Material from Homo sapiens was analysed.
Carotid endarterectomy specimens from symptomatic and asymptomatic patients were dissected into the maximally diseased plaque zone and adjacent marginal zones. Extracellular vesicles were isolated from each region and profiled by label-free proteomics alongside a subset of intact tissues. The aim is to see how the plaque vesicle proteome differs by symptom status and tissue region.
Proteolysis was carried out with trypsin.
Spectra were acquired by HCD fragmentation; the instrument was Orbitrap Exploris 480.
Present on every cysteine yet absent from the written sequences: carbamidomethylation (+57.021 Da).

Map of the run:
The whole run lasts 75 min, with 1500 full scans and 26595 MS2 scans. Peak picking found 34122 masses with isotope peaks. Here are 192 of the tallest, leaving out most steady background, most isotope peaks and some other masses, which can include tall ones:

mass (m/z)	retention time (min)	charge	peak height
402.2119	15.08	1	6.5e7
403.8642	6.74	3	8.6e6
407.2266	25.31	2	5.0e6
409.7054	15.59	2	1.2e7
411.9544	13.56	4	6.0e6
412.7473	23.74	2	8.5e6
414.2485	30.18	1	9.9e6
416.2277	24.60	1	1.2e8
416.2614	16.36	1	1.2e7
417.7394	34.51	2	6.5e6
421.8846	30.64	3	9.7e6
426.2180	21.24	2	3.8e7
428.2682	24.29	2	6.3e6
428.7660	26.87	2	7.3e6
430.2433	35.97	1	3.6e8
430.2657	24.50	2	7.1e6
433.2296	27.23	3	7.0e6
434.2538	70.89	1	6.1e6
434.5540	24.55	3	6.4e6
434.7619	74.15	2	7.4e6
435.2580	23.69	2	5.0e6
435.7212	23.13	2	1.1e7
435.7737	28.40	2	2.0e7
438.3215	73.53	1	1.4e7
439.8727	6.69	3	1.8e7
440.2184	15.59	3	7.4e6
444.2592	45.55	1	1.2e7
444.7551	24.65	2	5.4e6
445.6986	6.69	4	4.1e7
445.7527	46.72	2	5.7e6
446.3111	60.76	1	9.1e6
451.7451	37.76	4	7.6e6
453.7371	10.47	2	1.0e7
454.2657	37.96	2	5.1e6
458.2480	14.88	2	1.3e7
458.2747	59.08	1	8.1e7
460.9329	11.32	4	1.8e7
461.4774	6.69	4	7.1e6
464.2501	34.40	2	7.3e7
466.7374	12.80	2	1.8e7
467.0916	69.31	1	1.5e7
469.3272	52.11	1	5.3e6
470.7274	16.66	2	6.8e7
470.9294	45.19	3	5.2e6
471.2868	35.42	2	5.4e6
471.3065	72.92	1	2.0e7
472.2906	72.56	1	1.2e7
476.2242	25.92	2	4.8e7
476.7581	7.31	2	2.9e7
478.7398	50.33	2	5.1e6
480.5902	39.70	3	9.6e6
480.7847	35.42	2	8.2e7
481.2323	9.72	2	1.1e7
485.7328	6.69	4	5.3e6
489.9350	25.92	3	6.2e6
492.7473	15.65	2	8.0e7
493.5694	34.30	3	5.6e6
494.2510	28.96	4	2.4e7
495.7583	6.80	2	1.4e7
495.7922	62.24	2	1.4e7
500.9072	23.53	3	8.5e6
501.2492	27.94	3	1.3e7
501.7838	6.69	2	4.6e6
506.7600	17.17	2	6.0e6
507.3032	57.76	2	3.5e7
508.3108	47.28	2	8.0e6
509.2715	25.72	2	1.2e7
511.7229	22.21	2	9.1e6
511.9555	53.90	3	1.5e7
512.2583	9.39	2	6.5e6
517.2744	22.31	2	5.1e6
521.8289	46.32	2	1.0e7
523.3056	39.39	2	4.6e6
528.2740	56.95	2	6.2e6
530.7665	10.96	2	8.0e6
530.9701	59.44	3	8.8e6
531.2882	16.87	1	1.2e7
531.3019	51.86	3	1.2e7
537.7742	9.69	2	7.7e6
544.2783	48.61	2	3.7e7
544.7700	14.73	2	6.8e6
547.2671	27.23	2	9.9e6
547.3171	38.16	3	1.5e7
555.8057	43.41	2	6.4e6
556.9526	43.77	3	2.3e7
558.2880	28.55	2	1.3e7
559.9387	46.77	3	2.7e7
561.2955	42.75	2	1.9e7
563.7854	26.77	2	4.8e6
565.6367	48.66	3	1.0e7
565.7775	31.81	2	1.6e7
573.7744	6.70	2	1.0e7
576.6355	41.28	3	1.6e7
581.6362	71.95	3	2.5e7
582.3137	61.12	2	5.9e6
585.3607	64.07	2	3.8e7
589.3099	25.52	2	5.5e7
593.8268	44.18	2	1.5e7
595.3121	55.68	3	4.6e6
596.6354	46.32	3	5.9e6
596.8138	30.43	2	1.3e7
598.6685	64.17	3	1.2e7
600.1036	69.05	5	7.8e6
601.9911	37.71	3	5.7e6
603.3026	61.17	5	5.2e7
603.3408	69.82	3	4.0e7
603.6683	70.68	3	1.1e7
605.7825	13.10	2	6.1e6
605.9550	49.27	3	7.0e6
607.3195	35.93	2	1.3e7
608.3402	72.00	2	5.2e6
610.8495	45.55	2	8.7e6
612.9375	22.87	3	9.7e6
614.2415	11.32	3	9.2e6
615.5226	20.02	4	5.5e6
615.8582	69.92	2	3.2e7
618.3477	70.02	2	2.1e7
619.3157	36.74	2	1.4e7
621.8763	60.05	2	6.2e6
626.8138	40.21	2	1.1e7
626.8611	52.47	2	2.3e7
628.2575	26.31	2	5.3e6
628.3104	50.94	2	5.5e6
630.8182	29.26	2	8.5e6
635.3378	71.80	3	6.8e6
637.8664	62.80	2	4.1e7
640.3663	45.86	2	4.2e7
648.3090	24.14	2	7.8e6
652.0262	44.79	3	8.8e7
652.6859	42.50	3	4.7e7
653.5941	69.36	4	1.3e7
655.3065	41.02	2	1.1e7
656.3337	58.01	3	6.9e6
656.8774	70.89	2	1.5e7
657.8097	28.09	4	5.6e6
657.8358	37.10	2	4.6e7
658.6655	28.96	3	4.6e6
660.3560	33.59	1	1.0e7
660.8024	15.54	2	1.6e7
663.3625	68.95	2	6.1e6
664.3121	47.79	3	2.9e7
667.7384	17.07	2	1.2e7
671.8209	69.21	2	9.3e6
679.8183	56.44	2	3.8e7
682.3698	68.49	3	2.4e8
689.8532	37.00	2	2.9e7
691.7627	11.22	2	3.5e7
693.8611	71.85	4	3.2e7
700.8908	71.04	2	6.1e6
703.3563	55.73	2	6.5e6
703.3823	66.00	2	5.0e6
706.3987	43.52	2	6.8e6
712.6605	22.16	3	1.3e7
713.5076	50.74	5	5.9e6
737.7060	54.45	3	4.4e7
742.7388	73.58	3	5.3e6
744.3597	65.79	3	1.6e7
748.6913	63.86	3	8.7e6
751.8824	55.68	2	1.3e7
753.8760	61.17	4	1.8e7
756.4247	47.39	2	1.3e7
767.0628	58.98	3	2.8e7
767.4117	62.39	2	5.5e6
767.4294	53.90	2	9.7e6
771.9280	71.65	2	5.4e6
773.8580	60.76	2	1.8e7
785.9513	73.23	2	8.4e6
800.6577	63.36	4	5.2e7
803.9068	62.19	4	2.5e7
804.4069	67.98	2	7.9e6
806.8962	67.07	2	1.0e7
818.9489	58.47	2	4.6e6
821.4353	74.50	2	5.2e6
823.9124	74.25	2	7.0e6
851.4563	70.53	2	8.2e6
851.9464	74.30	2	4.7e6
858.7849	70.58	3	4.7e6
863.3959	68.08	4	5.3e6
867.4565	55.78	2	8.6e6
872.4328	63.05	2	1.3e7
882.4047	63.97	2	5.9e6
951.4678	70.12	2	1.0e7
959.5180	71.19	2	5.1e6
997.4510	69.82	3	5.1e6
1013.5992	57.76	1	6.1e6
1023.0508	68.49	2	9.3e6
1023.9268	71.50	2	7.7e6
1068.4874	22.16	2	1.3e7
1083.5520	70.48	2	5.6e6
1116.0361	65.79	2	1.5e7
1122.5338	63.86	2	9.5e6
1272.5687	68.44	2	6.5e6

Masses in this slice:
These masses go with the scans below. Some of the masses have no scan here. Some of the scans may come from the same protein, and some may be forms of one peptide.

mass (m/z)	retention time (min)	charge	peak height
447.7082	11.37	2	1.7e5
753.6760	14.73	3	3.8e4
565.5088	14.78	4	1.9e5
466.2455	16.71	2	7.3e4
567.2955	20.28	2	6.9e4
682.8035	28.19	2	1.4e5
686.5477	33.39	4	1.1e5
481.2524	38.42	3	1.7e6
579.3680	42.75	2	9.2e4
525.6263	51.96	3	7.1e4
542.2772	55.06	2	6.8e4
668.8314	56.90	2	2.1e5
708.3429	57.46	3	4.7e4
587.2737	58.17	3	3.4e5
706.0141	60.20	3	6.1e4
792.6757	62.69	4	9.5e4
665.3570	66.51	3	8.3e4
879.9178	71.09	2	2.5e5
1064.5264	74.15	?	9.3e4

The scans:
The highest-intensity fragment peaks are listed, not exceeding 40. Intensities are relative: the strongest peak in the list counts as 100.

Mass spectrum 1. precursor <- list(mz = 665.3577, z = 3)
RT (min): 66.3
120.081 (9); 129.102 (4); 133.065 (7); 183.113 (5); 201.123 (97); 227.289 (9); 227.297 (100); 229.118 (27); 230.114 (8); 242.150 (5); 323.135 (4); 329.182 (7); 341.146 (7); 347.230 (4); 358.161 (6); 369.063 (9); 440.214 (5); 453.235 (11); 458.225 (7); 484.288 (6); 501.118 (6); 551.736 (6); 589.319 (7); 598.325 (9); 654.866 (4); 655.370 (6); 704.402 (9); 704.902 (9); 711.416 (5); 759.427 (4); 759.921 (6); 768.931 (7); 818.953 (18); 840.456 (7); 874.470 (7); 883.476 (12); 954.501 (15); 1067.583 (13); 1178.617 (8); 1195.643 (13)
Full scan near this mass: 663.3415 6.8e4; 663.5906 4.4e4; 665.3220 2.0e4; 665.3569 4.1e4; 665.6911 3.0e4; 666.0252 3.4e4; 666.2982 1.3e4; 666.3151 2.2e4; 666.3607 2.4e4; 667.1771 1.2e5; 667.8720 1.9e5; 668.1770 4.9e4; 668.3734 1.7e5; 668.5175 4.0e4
Peptide: DLETQVIQLNEQVHSLK - 99%
Identified fragments:
129.10 → y1-18
201.12 → a2
229.12 → b2
230.11 → int. TQ
242.15 → int. IQ
329.18 → int. TQV
347.23 → y3
358.16 → b3
458.23 → int. ETQV
484.29 → y4
589.32 → y10-18^2+
598.33 → y10^2+
654.87 → y11^2+
655.37 → y11^2+ 13C
704.40 → y12^2+
704.90 → y12^2+ 13C
711.42 → y6
759.43 → y13-18^2+
759.92 → y13-17^2+
818.95 → y14^2+
840.46 → y7
874.47 → y15-18^2+
883.48 → y15^2+
954.50 → y8
1067.58 → y9
1178.62 → y10-17
1195.64 → y10

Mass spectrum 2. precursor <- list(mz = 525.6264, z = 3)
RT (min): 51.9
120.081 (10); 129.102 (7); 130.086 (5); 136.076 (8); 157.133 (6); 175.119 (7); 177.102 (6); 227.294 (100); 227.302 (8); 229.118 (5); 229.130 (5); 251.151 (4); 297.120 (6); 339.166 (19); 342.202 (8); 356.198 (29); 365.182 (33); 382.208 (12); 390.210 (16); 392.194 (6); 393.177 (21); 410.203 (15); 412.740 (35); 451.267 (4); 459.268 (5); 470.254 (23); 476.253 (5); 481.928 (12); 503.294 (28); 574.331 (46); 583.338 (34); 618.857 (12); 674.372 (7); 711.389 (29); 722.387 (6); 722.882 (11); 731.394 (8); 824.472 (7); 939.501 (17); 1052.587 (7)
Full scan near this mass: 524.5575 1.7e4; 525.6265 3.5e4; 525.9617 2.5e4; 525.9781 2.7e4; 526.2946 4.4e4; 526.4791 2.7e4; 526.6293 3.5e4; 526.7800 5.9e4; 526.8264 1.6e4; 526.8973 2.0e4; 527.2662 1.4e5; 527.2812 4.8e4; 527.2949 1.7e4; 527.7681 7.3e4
Peptide: LNQ(-17.03)ALLDLHALGSAR - 65%; else LN(-17.03)QALLDLHALGSAR - 5%; else none of these - 30%
The doubt is over which residue is modified.
Identified fragments, assuming the first:
175.12 → y1
229.12 → int. LD
229.13 → y2-17
251.15 → int. LH
297.12 → int. NQ(-17.03)A
339.17 → b3
342.20 → int. LLD
356.20 → y7^2+
382.21 → a4
390.21 → y4
392.19 → b4-18
393.18 → b4-17
410.20 → b4
412.74 → y8^2+
470.25 → y9^2+
503.29 → y5
574.33 → y6
583.34 → y11^2+
618.86 → y12^2+
674.37 → y13^2+
711.39 → y7
722.39 → y14-18^2+
722.88 → y14-17^2+
731.39 → y14^2+
824.47 → y8
939.50 → y9
1052.59 → y10

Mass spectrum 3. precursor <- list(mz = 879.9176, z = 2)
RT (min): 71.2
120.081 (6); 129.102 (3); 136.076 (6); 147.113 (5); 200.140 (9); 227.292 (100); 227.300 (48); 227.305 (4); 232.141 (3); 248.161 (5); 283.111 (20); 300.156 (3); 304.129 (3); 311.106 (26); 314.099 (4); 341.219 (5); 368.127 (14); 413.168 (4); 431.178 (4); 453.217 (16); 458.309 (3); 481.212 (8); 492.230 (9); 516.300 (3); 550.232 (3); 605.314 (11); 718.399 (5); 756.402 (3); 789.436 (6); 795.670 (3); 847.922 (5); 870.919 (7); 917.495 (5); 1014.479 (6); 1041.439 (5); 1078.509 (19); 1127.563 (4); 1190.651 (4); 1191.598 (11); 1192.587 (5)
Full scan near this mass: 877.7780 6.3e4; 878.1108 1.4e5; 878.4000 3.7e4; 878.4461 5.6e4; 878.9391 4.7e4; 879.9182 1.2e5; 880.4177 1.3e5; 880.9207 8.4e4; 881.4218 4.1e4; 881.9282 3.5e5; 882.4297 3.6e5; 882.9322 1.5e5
Peptide: M(+15.99)YGISLCQ(+0.98)AILDETK - 99%
Identified fragments:
129.10 → y1-18
136.08 → Y immonium
147.11 → y1
248.16 → y2
283.11 → a2
304.13 → b3-64
311.11 → b2
368.13 → b3
453.22 → a4
481.21 → b4
492.23 → y4
550.23 → b5-18
605.31 → y5
718.40 → y6
789.44 → y7
847.92 → precursor-64^2+
870.92 → precursor-18^2+
1041.44 → b9
1078.51 → y9
1191.60 → y10

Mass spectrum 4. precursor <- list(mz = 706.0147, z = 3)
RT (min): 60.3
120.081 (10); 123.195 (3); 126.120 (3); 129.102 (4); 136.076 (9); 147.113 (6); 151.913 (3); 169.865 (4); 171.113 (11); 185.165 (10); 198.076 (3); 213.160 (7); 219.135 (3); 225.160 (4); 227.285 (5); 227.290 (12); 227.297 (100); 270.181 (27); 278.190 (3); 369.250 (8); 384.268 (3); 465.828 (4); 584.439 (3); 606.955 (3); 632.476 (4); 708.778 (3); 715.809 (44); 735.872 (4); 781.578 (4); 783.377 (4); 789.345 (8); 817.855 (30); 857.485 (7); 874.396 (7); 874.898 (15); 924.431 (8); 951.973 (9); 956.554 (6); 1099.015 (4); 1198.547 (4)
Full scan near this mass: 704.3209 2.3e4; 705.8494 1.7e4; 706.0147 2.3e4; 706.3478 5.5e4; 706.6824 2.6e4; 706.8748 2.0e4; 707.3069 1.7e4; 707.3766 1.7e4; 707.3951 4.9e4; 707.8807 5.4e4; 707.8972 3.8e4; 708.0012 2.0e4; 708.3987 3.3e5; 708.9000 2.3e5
Peptide: GLVVLGFPCN(+0.98)QFGHQENAK - 60%; else GLVVLGFPCNQ(+0.98)FGHQENAK - 20%; else none of these - 20%
The doubt is over which residue is modified.
Identified fragments, assuming the first:
120.08 → F immonium
129.10 → y1-18
147.11 → y1
171.11 → b2
270.18 → b3
369.25 → b4
715.81 → y12^2+
783.38 → y7
789.35 → y13^2+
817.86 → y14^2+
874.40 → y15^2+

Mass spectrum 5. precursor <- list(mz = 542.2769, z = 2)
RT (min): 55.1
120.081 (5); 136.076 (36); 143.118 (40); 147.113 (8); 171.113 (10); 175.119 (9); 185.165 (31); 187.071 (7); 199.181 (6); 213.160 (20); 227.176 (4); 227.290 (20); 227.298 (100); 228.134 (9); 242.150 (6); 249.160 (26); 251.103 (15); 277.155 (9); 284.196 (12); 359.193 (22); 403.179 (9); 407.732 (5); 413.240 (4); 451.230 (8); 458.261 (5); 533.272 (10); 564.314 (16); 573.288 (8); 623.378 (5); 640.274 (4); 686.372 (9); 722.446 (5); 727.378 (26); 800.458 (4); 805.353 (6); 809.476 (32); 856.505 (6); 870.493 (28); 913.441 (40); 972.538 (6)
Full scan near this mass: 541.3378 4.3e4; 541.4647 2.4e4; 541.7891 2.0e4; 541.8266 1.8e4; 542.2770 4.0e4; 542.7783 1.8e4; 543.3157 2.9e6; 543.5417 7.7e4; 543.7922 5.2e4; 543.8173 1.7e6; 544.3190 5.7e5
Peptide: GLGEYLFER - 99%
Identified fragments:
120.08 → F immonium
136.08 → Y immonium
143.12 → a2
171.11 → b2
175.12 → y1
228.13 → b3
451.23 → y3
533.27 → precursor-18^2+
564.31 → y4
727.38 → y5
913.44 → y7

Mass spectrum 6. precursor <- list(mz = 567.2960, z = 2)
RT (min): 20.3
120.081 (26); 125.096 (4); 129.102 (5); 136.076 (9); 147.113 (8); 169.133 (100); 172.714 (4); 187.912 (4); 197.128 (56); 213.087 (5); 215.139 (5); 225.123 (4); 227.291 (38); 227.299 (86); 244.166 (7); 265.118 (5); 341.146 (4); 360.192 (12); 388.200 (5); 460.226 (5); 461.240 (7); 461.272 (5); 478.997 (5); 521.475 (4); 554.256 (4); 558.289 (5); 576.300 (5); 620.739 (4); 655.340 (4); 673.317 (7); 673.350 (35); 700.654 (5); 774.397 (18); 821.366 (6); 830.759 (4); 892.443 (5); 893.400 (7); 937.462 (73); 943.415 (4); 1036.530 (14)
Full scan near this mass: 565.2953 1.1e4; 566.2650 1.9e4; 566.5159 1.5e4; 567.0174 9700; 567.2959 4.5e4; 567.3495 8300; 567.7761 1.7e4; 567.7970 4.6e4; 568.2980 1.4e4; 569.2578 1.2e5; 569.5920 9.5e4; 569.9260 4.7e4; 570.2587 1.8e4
Peptide: PVYTPDQSVK - 99%
Identified fragments:
129.10 → y1-18
136.08 → Y immonium
147.11 → y1
169.13 → a2
197.13 → b2
213.09 → int. PD
265.12 → int. YT
341.15 → int. PDQ
360.19 → b3
460.23 → y8-18^2+
461.24 → b4
461.27 → y4
558.29 → b5
576.30 → y5
655.34 → y6-18
673.32 → b6
673.35 → y6
774.40 → y7
937.46 → y8
1036.53 → y9

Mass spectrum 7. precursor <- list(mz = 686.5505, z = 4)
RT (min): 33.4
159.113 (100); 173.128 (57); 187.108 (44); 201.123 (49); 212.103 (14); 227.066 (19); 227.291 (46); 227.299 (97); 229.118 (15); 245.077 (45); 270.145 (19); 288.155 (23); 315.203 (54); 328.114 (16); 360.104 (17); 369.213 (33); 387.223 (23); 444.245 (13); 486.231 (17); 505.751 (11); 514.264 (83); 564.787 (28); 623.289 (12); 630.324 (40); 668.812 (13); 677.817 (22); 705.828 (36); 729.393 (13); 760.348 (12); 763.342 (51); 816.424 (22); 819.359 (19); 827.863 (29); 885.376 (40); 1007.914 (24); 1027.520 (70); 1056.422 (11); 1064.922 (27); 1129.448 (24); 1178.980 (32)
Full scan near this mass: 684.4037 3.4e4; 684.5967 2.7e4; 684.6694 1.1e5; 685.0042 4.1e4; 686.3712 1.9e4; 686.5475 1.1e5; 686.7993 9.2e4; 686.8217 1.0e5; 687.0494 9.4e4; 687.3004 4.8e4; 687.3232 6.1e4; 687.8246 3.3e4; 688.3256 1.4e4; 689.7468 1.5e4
Peptide: SVTVVEDDEDEDGDDLLHHHHVSGS - 99%
Identified fragments:
159.11 → a2
173.13 → int. VT-28
187.11 → b2
201.12 → int. VT
227.07 → int. ED-18
229.12 → int. VE
245.08 → int. ED
270.15 → b3-18
288.16 → b3
360.10 → int. EDD
369.21 → b4-18
387.22 → b4
486.23 → y5
505.75 → y9^2+
623.29 → y6
705.83 → y13^2+
760.35 → y7
763.34 → y14^2+
827.86 → y15^2+
885.38 → y16^2+
1064.92 → y19^2+
1129.45 → y20^2+
1178.98 → y21^2+

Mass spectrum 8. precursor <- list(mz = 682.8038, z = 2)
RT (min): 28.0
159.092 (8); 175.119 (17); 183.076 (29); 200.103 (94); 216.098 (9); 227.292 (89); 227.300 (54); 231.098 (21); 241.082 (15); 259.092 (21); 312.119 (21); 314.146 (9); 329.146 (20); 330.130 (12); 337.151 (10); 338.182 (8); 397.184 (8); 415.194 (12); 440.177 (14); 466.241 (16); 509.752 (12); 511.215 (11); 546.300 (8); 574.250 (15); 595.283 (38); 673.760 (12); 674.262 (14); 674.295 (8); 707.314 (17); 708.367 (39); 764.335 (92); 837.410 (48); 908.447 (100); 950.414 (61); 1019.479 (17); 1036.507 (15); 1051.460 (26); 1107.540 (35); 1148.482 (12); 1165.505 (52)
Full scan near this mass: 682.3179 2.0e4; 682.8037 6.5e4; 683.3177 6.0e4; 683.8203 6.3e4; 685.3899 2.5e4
Peptide: AQNTWGCGN(+0.98)SLR - 90%
Identified fragments:
159.09 → W immonium
175.12 → y1
183.08 → b2-17
200.10 → b2
216.10 → int. NT
314.15 → b3
397.18 → b4-18
415.19 → b4
574.25 → y10-18^2+
674.30 → precursor-17^2+
707.31 → y6
764.34 → y7
950.41 → y8
1051.46 → y9
1148.48 → y10-17
1165.51 → y10

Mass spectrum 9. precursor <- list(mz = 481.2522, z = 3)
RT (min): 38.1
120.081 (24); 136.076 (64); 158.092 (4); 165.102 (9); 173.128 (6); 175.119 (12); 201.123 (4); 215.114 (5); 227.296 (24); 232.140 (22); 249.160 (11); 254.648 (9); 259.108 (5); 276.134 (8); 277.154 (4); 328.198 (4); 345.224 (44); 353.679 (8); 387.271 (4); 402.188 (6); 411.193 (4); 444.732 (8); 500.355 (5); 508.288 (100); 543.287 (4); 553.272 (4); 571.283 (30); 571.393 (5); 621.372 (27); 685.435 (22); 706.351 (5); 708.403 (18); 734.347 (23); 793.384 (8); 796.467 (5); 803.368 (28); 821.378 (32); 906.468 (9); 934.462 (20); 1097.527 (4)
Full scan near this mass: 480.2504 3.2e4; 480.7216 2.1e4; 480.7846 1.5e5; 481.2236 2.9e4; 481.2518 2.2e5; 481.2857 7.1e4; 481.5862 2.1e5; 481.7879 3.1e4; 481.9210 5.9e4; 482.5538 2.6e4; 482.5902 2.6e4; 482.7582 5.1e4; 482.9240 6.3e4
Peptide: ERVGEYSLYIGR - 99%
Identified fragments:
136.08 → Y immonium
158.09 → y1-17
173.13 → int. SL-28
175.12 → y1
201.12 → int. SL
215.11 → y2-17
232.14 → y2
249.16 → int. LY-28
254.65 → y4^2+
277.15 → int. LY
328.20 → y3-17
345.22 → y3
402.19 → b7-18^2+
411.19 → b7^2+
508.29 → y4
543.29 → a5
553.27 → b5-18
571.28 → b5
621.37 → y5
706.35 → a6
708.40 → y6
734.35 → b6
793.38 → a7
803.37 → b7-18
821.38 → b7
906.47 → a8
934.46 → b8
1097.53 → b9

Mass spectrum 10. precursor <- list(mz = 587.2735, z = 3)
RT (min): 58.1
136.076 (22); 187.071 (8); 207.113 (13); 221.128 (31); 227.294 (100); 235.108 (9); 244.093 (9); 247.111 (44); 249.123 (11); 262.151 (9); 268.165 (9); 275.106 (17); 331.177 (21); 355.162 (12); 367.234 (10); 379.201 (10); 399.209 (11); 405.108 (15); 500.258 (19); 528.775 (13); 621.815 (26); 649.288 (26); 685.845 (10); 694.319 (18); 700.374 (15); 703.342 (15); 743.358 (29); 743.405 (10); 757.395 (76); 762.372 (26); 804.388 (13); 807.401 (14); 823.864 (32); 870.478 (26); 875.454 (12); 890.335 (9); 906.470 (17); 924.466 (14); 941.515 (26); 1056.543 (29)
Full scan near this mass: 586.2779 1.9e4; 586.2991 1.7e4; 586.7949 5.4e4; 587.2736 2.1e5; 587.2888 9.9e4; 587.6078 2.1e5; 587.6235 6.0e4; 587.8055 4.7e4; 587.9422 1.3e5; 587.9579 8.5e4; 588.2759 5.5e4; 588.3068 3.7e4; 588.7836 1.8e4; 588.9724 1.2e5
Peptide: none found

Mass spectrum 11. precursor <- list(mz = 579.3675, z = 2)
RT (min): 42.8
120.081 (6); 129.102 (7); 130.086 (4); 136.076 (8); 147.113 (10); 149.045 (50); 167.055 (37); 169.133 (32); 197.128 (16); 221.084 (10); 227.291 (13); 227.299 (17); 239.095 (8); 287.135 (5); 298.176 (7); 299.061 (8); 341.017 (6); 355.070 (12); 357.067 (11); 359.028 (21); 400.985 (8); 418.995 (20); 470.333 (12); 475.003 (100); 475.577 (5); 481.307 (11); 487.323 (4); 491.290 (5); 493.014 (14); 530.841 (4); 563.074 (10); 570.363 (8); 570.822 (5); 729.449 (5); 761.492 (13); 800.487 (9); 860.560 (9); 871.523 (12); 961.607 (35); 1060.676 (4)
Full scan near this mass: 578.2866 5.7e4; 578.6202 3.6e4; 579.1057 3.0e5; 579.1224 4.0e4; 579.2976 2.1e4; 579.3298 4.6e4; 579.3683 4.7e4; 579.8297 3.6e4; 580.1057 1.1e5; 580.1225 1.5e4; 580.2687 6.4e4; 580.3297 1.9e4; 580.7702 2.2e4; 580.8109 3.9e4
Peptide: VPISYPKILK - 65%; else VIPSYPKILK - 5%; else none of these - 30%
The peaks leave doubt about the order of one residue pair.
Identified fragments, assuming the first:
129.10 → y1-18
130.09 → y1-17
136.08 → Y immonium
147.11 → y1
169.13 → a2
197.13 → b2
298.18 → int. PIS
481.31 → y8^2+
570.36 → precursor-18^2+
761.49 → y6
961.61 → y8
Another precursor seems to contribute: TGQAAELGGLLK, charge 2, m/z 579.33; its peaks: b3 287.14, y5 487.32, y7 729.45, y8 800.49, y9 871.52

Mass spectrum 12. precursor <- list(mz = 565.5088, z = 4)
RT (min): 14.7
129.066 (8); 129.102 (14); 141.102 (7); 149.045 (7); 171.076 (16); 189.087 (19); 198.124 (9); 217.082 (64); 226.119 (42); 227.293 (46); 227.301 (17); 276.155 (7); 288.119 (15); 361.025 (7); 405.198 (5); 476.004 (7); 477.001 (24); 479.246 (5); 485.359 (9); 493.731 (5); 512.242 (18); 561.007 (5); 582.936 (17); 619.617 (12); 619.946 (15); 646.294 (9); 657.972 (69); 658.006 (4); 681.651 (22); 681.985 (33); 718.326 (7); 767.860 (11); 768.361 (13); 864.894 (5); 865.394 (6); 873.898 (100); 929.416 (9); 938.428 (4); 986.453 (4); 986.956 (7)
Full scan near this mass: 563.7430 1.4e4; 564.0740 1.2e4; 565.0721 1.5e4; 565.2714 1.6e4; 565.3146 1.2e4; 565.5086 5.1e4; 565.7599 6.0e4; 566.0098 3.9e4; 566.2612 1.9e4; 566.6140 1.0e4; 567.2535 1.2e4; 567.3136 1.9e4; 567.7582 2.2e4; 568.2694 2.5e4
Peptide: TDAPQPDVKEEEEEKEEEK - 90%
Identified fragments:
129.10 → y1-18
189.09 → a2
198.12 → int. PQ-28
217.08 → b2
226.12 → int. PQ
276.16 → y2
288.12 → b3
405.20 → y3
493.73 → y16^4+
512.24 → y12^3+
561.01 → precursor-18^4+
582.94 → y14^3+
657.97 → y16^3+
681.65 → y17^3+
681.99 → y17^3+ 13C
718.33 → y11^2+
767.86 → y12^2+
768.36 → y12^2+ 13C
864.89 → y14-18^2+
865.39 → y14-17^2+
873.90 → y14^2+
929.42 → y15-17^2+
986.45 → y16^2+
986.96 → y16^2+ 13C

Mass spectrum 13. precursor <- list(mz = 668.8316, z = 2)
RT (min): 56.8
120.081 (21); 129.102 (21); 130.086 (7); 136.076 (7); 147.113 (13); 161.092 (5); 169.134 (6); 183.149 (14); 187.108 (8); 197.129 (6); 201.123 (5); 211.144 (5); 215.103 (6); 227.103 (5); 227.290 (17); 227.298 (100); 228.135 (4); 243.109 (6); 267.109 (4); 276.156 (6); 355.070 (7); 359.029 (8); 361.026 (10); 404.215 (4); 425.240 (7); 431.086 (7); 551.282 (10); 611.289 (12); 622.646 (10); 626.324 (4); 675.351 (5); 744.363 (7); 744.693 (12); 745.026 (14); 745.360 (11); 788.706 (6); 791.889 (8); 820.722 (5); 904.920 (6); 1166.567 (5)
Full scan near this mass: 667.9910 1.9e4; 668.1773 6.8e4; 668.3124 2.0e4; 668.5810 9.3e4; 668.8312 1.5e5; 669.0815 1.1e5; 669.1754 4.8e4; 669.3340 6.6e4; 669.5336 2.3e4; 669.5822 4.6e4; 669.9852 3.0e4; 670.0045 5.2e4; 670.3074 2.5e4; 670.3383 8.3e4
Peptide: GITGYFFFQEK - 95%
Identified fragments:
120.08 → F immonium
129.10 → y1-18
130.09 → y1-17
136.08 → Y immonium
147.11 → y1
276.16 → y2
404.22 → y3
551.28 → y4

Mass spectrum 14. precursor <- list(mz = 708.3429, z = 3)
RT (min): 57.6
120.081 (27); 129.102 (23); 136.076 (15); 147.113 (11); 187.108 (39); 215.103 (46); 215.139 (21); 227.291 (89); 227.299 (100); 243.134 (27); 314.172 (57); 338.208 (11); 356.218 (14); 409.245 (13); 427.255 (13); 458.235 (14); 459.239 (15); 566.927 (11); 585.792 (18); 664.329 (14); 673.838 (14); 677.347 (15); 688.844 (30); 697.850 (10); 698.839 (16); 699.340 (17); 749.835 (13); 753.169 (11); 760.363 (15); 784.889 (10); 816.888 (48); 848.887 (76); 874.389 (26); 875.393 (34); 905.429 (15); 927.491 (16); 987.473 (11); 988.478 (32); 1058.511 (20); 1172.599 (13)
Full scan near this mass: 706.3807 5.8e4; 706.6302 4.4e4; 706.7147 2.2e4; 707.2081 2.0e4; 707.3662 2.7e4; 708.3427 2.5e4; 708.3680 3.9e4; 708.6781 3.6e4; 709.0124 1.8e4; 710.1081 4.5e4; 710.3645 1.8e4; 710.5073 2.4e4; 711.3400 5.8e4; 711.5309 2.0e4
Peptide: DVVLPTYDITHSM(+15.99)LEAM(+15.99)R - 60%; else none of these - 40%
Identified fragments:
136.08 → Y immonium
187.11 → a2
215.10 → b2
314.17 → b3
409.25 → b4-18
427.26 → b4
749.84 → y12^2+
816.89 → y14-64^2+
848.89 → y14^2+
905.43 → y15^2+
Another precursor seems to contribute: ELLALDSVDPEGR, charge 2, m/z 707.37; its peaks: b2 243.13, b3 356.22, y4 458.24, y8 874.39, y9 987.47, y10 1058.51

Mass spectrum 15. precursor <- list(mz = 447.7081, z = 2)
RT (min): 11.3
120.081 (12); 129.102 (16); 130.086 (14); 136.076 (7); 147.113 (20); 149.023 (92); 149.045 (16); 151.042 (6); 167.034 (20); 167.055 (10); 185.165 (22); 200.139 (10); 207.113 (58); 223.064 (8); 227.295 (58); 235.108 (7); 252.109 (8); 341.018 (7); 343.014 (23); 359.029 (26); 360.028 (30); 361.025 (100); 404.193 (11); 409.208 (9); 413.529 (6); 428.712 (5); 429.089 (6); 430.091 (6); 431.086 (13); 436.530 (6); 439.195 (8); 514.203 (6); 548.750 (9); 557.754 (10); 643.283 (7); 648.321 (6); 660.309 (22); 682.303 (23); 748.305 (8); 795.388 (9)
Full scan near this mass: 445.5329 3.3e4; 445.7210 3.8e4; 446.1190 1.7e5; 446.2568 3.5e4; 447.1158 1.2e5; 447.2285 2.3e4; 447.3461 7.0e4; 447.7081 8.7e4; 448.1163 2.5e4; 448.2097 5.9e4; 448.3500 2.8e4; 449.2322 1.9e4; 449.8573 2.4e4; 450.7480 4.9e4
Peptide: SFNHFDK - 95%
Identified fragments:
120.08 → F immonium
129.10 → y1-18
130.09 → y1-17
147.11 → y1
207.11 → a2
235.11 → b2
404.19 → y6^2+
409.21 → y3
439.20 → precursor-17^2+
514.20 → int. NHFD
643.28 → y5-17
660.31 → y5
748.31 → b6

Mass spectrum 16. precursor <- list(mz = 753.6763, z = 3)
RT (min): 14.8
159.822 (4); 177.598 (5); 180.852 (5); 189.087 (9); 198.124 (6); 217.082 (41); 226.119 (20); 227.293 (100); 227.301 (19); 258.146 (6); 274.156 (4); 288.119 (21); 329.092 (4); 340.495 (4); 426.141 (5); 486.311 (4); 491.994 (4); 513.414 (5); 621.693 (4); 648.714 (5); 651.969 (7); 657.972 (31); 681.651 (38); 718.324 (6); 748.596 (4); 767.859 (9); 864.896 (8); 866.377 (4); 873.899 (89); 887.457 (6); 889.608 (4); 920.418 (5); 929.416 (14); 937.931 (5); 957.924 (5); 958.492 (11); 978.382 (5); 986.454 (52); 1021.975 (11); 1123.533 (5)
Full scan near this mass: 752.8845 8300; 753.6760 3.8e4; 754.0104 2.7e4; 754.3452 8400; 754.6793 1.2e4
Same neutral mass as scan 12, at another charge and at about the same time. Shared peaks include that scan's b2, b3, y11^2+, y12^2+, y14^2+, y16^2+, y16^3+ and y17^3+.
Peptide: TDAPQPDVKEEEEEKEEEK - 90%
Identified fragments:
189.09 → a2
198.12 → int. PQ-28
217.08 → b2
226.12 → int. PQ
258.15 → y2-18
288.12 → b3
657.97 → y16^3+
681.65 → y17^3+
718.32 → y11^2+
767.86 → y12^2+
864.90 → y14-18^2+
873.90 → y14^2+
920.42 → y7
929.42 → y15-17^2+
937.93 → y15^2+
986.45 → y16^2+
1021.98 → y17^2+

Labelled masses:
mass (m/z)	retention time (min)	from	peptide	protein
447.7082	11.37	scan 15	SFNHFDK	ACTN4
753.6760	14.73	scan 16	TDAPQPDVKEEEEEKEEEK	CANX
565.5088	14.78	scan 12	TDAPQPDVKEEEEEKEEEK	CANX
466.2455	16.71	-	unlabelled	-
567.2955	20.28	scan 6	PVYTPDQSVK	C5
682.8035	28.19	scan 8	AQNTWGCGN(+0.98)SLR	LMNA
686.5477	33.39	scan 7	SVTVVEDDEDEDGDDLLHHHHVSGS	a variant or close relative of LMNA
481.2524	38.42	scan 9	ERVGEYSLYIGR	APCS
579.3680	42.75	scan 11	VPISYPKILK (uncertain)	-
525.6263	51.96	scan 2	LNQ(-17.03)ALLDLHALGSAR (uncertain)	FTL, if the peptide is right
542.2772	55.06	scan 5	GLGEYLFER	FTL
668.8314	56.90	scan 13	GITGYFFFQEK	POGLUT3
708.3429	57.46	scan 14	DVVLPTYDITHSM(+15.99)LEAM(+15.99)R (uncertain)	POGLUT3, if the peptide is right
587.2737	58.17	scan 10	unlabelled	-
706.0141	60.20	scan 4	GLVVLGFPCN(+0.98)QFGHQENAK (site uncertain)	GPX1
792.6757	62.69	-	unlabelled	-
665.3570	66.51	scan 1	DLETQVIQLNEQVHSLK	MAPRE2
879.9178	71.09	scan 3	M(+15.99)YGISLCQ(+0.98)AILDETK	ANXA1
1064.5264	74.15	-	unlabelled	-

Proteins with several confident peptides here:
- Scans 7 and 8: 2 peptides of Prelamin-A/C (LMNA, P02545) or of its close relatives.